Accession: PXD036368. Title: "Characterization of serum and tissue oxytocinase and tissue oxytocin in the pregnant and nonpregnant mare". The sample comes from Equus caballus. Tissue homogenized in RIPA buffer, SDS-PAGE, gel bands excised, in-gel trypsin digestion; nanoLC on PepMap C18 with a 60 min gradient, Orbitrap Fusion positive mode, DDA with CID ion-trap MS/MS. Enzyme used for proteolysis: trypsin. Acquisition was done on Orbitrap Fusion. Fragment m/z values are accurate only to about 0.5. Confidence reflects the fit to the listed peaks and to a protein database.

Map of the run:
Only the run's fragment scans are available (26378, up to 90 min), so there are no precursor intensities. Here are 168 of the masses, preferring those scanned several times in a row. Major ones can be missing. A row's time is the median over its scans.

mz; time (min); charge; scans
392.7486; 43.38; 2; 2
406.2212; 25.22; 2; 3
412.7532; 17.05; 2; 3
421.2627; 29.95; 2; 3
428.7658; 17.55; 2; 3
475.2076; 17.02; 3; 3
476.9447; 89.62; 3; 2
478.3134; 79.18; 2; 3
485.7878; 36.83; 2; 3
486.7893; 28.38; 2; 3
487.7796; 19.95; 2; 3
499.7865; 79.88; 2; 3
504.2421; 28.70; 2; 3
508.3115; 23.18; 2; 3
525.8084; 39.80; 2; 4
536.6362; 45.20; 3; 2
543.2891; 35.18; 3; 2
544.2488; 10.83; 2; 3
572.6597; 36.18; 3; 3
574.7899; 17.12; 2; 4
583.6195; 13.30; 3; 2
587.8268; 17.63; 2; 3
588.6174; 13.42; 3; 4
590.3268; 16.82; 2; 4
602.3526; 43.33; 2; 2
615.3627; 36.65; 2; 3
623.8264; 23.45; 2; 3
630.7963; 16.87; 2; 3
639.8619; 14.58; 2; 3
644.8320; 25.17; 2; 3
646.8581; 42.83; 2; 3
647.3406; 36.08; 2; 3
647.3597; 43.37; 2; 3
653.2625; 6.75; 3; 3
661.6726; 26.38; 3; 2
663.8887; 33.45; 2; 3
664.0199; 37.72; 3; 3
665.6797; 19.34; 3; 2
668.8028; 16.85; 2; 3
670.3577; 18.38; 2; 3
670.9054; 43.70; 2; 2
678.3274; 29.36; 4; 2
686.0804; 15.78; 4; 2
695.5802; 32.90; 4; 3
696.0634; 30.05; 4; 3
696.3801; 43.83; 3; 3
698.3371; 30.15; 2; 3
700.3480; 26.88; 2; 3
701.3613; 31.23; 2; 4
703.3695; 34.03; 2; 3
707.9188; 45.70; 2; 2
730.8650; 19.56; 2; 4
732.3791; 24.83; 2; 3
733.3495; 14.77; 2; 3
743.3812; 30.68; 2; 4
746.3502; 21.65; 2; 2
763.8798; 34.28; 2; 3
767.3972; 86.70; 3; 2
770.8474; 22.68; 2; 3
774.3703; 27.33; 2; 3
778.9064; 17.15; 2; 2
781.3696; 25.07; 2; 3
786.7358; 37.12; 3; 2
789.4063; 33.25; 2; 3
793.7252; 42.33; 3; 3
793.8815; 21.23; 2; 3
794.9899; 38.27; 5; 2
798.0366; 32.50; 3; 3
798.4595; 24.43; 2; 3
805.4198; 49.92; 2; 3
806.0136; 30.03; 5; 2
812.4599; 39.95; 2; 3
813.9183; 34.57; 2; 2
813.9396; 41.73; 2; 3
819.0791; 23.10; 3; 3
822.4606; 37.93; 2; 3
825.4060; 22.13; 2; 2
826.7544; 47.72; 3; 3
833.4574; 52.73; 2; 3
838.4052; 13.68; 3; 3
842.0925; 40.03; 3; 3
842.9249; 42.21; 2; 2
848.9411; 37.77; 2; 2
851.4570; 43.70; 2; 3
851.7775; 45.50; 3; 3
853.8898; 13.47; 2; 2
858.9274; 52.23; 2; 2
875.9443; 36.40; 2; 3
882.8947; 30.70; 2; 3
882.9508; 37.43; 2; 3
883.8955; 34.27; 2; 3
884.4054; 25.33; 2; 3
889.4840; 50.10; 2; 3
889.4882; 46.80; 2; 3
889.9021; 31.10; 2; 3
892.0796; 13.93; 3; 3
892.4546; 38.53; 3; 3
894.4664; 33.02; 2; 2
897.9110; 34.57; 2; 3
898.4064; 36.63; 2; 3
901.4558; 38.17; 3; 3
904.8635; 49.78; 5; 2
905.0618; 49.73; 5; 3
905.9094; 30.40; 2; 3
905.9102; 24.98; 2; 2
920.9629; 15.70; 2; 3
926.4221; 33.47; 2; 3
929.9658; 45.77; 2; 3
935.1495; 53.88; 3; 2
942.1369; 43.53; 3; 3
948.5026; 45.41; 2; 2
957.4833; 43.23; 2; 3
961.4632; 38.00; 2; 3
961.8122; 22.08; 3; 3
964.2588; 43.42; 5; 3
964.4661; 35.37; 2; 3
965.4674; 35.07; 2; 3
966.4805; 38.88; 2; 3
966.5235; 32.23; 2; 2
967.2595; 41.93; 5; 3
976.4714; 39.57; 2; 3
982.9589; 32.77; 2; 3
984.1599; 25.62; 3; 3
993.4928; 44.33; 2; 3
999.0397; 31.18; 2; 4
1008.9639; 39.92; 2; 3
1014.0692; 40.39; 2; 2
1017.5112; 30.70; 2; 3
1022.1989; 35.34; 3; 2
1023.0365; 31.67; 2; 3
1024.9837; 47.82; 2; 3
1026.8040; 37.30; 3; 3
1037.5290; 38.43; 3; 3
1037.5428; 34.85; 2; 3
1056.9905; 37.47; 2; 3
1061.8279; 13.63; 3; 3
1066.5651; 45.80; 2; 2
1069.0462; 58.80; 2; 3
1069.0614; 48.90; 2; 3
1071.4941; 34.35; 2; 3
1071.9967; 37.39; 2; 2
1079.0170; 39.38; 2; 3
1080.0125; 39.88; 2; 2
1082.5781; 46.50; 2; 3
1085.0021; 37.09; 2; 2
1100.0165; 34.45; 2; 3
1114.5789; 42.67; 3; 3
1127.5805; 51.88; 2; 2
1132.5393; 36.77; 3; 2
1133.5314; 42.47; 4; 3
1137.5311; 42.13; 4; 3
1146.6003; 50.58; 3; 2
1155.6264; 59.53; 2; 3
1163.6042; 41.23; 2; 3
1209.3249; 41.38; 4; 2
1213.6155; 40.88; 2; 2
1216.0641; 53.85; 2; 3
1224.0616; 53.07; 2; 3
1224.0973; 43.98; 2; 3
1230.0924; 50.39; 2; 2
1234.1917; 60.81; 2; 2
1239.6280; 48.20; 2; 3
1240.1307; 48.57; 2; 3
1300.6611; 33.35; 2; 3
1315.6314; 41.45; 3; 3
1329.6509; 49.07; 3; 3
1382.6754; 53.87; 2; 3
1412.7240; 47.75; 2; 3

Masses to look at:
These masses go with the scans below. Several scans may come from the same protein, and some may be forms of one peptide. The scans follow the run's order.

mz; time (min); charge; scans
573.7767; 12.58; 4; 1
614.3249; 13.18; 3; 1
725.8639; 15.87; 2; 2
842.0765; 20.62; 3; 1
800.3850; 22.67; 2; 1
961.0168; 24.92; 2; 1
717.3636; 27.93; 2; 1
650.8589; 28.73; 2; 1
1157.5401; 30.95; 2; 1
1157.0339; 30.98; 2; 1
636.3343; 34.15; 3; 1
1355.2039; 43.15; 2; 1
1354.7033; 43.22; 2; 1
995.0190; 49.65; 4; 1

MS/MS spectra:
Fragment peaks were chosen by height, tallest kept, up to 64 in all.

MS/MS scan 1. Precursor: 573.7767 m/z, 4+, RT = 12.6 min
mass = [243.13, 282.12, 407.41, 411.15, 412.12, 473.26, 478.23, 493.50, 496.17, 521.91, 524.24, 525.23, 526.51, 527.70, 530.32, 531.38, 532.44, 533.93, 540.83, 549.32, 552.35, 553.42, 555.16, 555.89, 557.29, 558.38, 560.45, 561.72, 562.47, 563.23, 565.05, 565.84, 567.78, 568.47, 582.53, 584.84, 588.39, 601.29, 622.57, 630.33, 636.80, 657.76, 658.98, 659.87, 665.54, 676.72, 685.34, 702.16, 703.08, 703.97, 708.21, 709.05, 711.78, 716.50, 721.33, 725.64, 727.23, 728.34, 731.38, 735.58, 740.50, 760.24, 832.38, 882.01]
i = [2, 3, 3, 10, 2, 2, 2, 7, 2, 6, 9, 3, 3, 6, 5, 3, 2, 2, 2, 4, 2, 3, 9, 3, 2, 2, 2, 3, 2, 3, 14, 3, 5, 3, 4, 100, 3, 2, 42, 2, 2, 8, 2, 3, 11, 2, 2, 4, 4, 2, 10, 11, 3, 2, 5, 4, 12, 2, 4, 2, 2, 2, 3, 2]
Matched peaks: {"y11-H2O++": 584.84, "y21+++ or b8-NH3": 727.23, "y20+++": 708.21, "y16+++": 555.16, "y5": 530.32}
First choice: IGNTEDGGPHKEDEPSVGQVAR
Match probability: 0.99

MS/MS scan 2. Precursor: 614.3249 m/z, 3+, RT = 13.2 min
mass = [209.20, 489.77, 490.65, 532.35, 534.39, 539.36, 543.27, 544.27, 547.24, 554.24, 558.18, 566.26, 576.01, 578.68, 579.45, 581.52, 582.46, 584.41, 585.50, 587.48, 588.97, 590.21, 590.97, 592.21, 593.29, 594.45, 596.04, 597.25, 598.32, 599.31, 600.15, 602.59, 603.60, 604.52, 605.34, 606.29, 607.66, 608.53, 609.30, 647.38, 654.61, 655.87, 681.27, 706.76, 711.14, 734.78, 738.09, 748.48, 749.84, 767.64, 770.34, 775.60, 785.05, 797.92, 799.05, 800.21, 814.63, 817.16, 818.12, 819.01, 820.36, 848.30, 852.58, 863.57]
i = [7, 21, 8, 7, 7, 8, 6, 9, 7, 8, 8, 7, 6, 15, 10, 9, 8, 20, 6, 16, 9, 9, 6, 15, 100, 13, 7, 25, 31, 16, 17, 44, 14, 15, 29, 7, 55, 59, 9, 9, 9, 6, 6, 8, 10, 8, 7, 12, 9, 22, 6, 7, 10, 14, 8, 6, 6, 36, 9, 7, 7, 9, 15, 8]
Matched peaks: {"precursor-H2O+++": 608.53, "y16++": 817.16, "y15++": 767.64, "y10++": 489.77, "y17++": 852.58, "y6": 592.21, "b7": 748.48, "y14++": 711.14, "b6": 647.38, "y13++": 654.61, "b17++": 848.30, "b8": 863.57, "b5": 534.39, "b2": 209.20, "y11++": 547.24}
First choice: HAVILLTDGKSNM[Oxidation]GGSPK
Match probability: 0.99

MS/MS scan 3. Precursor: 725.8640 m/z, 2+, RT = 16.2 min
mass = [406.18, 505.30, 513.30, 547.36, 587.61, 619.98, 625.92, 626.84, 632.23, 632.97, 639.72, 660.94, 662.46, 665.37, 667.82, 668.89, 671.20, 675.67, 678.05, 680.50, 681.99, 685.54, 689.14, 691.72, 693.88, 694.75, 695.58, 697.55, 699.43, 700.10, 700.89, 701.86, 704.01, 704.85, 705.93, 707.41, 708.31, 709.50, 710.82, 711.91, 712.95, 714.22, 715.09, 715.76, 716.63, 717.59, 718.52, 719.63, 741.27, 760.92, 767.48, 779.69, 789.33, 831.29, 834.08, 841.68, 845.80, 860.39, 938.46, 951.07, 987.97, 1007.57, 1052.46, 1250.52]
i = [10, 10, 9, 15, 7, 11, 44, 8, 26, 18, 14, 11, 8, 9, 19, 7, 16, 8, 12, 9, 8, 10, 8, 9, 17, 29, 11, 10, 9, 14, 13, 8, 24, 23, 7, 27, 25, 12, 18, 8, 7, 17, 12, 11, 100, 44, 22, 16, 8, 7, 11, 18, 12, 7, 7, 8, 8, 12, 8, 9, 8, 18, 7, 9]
Matched peaks: {"precursor-H2O++": 716.63, "y12++": 625.92, "y10": 1007.57, "y8": 789.33, "y9": 860.39, "y5": 505.30, "y4": 406.18, "y12": 1250.52, "b6": 662.46, "y13++": 675.67}
First choice: TVNEM[Oxidation]AANVVASTK
Match probability: 0.99

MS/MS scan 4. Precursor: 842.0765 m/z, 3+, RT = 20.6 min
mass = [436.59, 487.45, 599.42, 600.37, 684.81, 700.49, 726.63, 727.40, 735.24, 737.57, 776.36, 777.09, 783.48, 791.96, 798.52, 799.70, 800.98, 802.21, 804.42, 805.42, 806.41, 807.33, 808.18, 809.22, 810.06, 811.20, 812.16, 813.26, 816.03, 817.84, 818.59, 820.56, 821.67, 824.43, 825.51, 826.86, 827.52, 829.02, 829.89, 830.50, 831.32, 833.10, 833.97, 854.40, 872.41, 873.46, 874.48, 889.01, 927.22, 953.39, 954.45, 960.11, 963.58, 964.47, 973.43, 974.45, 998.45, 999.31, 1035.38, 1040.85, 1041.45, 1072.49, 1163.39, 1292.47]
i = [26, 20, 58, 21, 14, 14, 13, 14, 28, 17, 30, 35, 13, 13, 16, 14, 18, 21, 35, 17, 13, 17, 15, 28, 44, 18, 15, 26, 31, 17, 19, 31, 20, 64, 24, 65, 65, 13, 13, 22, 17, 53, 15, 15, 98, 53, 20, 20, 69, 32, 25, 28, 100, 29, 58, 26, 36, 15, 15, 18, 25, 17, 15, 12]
Matched peaks: {"y19++": 963.58, "y9": 872.41, "b15++": 826.86, "b5": 599.42, "y10": 973.43, "y9 isotope": 873.46, "b14++": 776.36, "y10 isotope": 974.45, "b9": 1041.45, "b5 isotope": 600.37, "y10++": 487.45, "y16++": 807.33, "y11": 1072.49, "y9-H2O": 854.40, "y14++": 684.81, "b7": 783.48}
First choice: KEELVPSEEDPQAVTPGSQGPSSR
Match probability: 0.90

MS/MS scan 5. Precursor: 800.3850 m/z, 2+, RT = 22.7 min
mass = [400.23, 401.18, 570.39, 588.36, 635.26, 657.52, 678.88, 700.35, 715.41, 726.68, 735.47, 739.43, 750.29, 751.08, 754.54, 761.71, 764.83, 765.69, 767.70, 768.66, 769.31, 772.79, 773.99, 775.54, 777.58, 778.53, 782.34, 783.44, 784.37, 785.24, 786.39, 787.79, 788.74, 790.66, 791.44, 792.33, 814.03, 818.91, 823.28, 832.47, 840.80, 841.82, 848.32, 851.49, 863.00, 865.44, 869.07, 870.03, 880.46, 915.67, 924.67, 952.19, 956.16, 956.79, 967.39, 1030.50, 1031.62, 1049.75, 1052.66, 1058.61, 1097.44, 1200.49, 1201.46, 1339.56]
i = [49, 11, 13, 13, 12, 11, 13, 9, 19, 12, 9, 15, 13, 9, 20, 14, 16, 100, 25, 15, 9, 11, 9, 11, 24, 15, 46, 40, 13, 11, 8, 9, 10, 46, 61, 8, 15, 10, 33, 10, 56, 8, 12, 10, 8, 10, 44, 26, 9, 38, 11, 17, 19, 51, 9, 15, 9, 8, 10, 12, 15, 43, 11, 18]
Matched peaks: {"precursor-H2O++": 791.44, "y4": 400.23, "b13": 1200.49, "y9": 915.67, "y15++": 715.41, "y10 or b11": 1030.50, "y6 or b7": 570.39, "y7": 657.52, "b13 isotope": 1201.46, "y4 isotope": 401.18}
First choice: GLAGAAEDEESGLPGAR
Match probability: 0.90

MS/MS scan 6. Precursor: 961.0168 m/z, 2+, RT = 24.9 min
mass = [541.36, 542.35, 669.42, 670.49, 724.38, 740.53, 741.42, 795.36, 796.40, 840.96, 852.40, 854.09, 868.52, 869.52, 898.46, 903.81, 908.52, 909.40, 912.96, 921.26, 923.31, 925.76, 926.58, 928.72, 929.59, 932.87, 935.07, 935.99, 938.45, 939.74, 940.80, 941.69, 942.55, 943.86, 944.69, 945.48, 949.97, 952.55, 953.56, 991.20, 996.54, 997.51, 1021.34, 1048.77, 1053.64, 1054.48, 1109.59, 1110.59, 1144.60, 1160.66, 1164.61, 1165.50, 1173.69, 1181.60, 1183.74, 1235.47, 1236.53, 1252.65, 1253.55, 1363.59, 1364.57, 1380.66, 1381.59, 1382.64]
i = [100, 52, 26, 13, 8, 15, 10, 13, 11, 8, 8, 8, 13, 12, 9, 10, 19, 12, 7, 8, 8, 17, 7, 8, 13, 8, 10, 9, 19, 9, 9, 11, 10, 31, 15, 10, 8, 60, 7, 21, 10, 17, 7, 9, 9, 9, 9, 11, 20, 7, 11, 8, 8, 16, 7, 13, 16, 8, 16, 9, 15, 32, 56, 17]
Matched peaks: {"y5": 541.36, "b12": 1380.66, "y6": 669.42, "b8-NH3": 908.52, "b10": 1181.60, "y7": 740.53, "y6 isotope": 670.49, "y8": 868.52, "b7-NH3": 795.36, "b8-NH3 isotope": 909.40, "b10-NH3": 1164.61, "y9": 996.54, "b12-NH3": 1363.59, "b9": 1053.64, "y10": 1109.59, "b11": 1252.65, "b10-NH3 isotope": 1165.50, "b6-NH3": 724.38}
First choice: QLQDQQALQQAQPGLVR
Match probability: 0.90

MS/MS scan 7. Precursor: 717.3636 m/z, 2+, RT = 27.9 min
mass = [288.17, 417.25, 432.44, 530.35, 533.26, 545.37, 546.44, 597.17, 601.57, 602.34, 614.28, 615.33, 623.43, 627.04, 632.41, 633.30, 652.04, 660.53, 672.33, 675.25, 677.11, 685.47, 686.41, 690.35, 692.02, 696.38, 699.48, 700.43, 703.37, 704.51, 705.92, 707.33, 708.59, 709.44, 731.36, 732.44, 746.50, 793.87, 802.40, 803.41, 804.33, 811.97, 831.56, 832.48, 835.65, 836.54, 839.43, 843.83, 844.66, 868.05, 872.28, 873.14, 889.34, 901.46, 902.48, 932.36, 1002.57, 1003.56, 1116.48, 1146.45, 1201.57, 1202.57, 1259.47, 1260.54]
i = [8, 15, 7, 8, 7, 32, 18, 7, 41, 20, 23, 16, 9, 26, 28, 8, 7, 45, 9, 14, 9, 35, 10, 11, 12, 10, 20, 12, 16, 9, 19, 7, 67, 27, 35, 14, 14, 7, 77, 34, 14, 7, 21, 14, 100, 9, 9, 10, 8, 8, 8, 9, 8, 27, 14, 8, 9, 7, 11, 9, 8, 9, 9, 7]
Matched peaks: {"y6": 802.40, "precursor-H2O++": 708.59, "y5": 731.36, "y6 isotope": 803.41, "y4": 545.37, "b6 or y10++": 632.41, "y7": 901.46, "b6-H2O": 614.28, "b7": 703.37, "y3": 417.25, "y5 isotope": 732.44, "y7 isotope": 902.48, "y9": 1116.48, "y8": 1002.57, "b10": 1146.45, "b11": 1259.47, "b7 isotope": 704.51, "y2": 288.17, "b8": 889.34, "y8 isotope": 1003.56, "b5": 533.26, "y11-H2O++": 652.04, "b11 isotope": 1260.54}
First choice: LGM[Oxidation]NTVAWQEIR
Match probability: 0.99

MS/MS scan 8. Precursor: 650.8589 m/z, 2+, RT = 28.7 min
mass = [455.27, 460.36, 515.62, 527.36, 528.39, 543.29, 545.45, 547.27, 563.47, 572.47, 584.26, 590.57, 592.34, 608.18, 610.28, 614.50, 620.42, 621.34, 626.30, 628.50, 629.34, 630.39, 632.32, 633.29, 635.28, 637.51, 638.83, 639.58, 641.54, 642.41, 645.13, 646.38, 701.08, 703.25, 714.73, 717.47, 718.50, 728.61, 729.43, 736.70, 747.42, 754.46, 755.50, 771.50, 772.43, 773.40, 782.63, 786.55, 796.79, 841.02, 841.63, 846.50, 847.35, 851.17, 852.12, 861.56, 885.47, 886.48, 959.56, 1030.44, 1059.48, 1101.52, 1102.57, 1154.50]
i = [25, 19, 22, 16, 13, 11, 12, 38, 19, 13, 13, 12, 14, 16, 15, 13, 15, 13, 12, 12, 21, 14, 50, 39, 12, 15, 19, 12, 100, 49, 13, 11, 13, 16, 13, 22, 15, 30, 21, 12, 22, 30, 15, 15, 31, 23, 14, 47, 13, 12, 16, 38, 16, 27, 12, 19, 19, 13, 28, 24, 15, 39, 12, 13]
Matched peaks: {"precursor-H2O++": 641.54, "y11": 1101.52, "y5": 547.27, "y8": 846.50, "b8": 754.46, "y9": 959.56, "b5": 455.27, "y7": 717.47, "y6-NH3": 629.34, "y4": 460.36, "y8 isotope": 847.35, "b8 isotope": 755.50, "b6": 584.26, "y11 isotope": 1102.57, "y6": 646.38}
First choice: AQAALEAVSALEK
Match probability: 0.99

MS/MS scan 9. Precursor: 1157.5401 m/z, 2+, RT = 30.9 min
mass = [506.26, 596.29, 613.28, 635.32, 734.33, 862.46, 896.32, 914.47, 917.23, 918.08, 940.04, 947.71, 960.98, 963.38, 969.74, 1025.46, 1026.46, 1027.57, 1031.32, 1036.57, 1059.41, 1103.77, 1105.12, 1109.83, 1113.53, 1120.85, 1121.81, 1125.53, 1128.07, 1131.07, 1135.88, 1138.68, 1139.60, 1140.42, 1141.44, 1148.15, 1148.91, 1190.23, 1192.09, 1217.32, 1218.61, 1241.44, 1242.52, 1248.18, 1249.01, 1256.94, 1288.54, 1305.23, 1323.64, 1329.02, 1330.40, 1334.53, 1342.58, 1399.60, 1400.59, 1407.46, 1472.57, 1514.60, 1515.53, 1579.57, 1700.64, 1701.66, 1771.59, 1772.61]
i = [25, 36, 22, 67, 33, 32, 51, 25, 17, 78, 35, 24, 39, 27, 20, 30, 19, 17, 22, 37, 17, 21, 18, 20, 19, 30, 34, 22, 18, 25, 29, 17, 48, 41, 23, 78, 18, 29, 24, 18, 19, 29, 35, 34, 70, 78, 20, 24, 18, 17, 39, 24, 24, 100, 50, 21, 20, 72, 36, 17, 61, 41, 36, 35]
Matched peaks: {"y12": 1399.60, "precursor-H2O++": 1148.15, "y13": 1514.60, "y5": 635.32, "y14": 1700.64, "b8-H2O": 896.32, "y12 isotope": 1400.59, "y14 isotope": 1701.66, "y18++": 1036.57, "y15": 1771.59, "y13 isotope": 1515.53, "b6-NH3": 596.29, "y15 isotope": 1772.61, "y6": 734.33, "y7": 862.46, "y8": 1025.46, "y10": 1241.44, "b8": 914.47, "y4": 506.26, "y11": 1342.58, "b6": 613.28, "b12": 1288.54, "y8 isotope": 1026.46, "b14": 1579.57}
First choice: QITAQAWDGTTDYQVEETTR at M+1
Match probability: 0.99

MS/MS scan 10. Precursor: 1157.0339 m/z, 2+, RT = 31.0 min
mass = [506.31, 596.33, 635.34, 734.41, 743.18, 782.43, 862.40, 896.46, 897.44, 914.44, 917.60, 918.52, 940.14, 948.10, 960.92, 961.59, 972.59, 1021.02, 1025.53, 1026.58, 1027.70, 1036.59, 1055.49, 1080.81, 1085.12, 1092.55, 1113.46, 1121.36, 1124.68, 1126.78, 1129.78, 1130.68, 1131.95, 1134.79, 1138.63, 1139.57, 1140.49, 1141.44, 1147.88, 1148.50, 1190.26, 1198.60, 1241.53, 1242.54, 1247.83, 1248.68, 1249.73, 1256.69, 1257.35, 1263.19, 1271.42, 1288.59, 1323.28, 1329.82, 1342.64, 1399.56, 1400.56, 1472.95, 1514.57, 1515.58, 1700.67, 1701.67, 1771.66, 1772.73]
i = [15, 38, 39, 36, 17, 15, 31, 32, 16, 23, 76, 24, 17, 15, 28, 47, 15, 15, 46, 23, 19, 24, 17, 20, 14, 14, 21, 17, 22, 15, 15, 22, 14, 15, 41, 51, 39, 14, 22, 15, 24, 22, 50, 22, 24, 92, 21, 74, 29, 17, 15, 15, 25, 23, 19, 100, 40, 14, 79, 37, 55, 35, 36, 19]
Matched peaks: {"y12": 1399.56, "y13": 1514.57, "y14": 1700.67, "y10": 1241.53, "y8": 1025.53, "y12 isotope": 1400.56, "y5": 635.34, "b6-NH3": 596.33, "y13 isotope": 1515.58, "y6": 734.41, "y15": 1771.66, "y14 isotope": 1701.67, "b8-H2O": 896.46, "y7": 862.40, "y18++": 1036.59, "y8 isotope": 1026.58, "b8": 914.44, "precursor-H2O++": 1147.88, "y10 isotope": 1242.54, "y15 isotope": 1772.73, "y11": 1342.64, "b10-NH3": 1055.49, "b7-NH3": 782.43, "b12": 1288.59, "b12-NH3": 1271.42, "y4": 506.31}
First choice: QITAQAWDGTTDYQVEETTR
Match probability: 0.99

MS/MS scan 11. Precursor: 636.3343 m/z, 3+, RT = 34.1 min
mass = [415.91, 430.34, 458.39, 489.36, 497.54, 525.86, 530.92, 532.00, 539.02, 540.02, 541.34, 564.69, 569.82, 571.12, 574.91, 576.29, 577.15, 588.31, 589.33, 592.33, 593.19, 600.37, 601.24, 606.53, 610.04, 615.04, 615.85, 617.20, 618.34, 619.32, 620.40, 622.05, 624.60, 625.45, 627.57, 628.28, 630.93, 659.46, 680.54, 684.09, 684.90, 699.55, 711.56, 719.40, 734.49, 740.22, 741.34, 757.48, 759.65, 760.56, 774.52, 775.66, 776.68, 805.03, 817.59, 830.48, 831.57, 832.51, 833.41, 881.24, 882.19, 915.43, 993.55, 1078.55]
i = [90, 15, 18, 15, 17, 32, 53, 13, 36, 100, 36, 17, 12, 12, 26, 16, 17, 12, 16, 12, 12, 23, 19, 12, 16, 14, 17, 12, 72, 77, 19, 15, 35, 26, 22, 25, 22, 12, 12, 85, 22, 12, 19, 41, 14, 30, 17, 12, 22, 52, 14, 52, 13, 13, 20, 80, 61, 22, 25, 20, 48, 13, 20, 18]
Matched peaks: {"y8++": 415.91, "y12++": 684.09, "y8": 830.48, "b5": 541.34, "b16++ or y16-H2O++": 881.24, "y9": 993.55, "y9++": 497.54, "y4": 430.34, "y10++": 571.12}
First choice: KNQGIPEFYGDDIALVK
Match probability: 0.99

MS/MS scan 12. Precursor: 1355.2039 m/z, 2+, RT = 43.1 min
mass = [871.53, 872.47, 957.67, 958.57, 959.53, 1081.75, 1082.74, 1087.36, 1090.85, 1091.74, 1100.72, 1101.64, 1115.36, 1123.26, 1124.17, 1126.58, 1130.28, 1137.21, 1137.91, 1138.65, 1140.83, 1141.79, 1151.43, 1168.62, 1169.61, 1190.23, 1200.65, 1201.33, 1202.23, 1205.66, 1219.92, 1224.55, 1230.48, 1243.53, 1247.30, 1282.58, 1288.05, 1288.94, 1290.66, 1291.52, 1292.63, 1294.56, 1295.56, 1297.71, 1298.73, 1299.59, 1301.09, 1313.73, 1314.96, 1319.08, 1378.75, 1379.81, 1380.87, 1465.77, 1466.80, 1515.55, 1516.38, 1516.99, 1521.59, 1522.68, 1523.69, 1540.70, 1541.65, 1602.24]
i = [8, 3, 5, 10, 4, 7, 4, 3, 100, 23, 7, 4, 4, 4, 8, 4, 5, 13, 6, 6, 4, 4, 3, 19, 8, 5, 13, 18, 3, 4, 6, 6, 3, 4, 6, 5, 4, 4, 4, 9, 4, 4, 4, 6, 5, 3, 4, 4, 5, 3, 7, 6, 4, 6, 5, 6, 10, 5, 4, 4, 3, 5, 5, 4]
Matched peaks: {"y22++": 1090.85, "y12": 1168.62, "y10": 958.57, "y9": 871.53, "y12 isotope": 1169.61, "y14": 1378.75, "y15": 1465.77, "y14 isotope": 1379.81, "b16 isotope": 1541.65, "b16": 1540.70, "y15 isotope": 1466.80, "b16-H2O": 1522.68, "b13": 1243.53, "y10 isotope": 959.53, "y9 isotope": 872.47}
First choice: NTNAGAPPGTAYQSPLPLSPGSLSALAR at M+1
Match probability: 0.90

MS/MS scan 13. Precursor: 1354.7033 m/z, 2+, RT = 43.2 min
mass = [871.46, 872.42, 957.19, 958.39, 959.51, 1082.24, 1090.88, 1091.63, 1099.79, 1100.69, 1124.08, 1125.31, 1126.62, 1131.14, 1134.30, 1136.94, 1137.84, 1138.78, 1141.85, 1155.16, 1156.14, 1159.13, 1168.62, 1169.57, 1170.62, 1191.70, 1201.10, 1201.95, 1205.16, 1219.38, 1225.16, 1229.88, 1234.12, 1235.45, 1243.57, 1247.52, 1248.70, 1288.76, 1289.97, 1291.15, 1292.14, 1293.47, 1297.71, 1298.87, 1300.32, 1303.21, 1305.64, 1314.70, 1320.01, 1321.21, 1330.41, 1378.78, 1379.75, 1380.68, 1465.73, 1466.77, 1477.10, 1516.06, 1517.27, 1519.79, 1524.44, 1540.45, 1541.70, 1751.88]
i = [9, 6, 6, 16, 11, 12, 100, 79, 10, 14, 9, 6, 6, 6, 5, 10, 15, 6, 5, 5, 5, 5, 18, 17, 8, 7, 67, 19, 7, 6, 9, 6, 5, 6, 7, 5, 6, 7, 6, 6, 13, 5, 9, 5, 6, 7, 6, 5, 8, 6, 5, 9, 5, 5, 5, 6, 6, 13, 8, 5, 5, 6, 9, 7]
Matched peaks: {"y22++": 1090.88, "y12": 1168.62, "y10": 958.39, "y10 isotope": 959.51, "y27++": 1297.71, "y9": 871.46, "y14": 1378.78, "b13": 1243.57, "y9 isotope": 872.42, "y15": 1465.73, "y14 isotope": 1379.75}
First choice: NTNAGAPPGTAYQSPLPLSPGSLSALAR
Match probability: 0.90

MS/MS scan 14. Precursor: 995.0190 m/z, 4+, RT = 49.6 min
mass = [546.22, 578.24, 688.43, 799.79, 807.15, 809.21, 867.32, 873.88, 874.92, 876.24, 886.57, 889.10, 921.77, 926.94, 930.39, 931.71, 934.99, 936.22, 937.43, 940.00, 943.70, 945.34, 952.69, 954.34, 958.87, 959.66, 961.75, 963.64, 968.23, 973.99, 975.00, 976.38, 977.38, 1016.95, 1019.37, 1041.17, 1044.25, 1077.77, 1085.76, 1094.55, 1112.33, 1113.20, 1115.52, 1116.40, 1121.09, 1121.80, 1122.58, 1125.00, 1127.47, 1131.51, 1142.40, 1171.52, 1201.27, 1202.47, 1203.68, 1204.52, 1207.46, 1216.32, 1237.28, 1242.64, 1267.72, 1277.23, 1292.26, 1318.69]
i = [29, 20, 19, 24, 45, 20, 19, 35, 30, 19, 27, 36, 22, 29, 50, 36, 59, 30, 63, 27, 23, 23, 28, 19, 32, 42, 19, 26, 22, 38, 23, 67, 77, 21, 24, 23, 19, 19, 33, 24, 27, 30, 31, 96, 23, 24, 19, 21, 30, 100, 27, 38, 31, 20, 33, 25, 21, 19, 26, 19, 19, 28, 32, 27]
Matched peaks: -
First choice: no reliable match

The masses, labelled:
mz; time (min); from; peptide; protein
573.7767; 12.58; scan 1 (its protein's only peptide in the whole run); IGNTEDGGPHKEDEPSVGQVAR; UBE2O (rests on one peptide)
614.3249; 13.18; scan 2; HAVILLTDGKSNM[Oxidation]GGSPK; Complement C2 (A0A3Q2IDE0)
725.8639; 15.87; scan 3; TVNEM[Oxidation]AANVVASTK; HIP1R
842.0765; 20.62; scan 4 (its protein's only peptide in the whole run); KEELVPSEEDPQAVTPGSQGPSSR; RNF40 (rests on one peptide)
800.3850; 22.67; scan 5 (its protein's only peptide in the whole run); GLAGAAEDEESGLPGAR; WDR81 (rests on one peptide)
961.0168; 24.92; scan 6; QLQDQQALQQAQPGLVR; HIP1R
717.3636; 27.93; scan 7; LGM[Oxidation]NTVAWQEIR; Complement C2 (A0A3Q2IDE0)
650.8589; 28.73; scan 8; AQAALEAVSALEK; HIP1R
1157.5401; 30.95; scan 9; QITAQAWDGTTDYQVEETTR at M+1; HTATSF1
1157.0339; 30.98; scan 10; QITAQAWDGTTDYQVEETTR; HTATSF1
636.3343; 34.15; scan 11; KNQGIPEFYGDDIALVK; Complement C2 (A0A3Q2IDE0)
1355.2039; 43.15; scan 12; NTNAGAPPGTAYQSPLPLSPGSLSALAR at M+1; OGDH
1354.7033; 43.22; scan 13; NTNAGAPPGTAYQSPLPLSPGSLSALAR; OGDH
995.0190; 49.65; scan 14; unknown; -

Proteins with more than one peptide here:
- Scans 2, 7 and 11: 3 peptides of Complement C2 (C2, A0A3Q2IDE0). These scans cover residues 225-254 and 418-434 of its 619 residues.
- Scans 3, 6 and 8: 3 peptides of Huntingtin-interacting protein 1-related protein (HIP1R, A0A5F5Q0P5). These scans cover residues 673-685, 750-766 and 953-966 of its 1080 residues.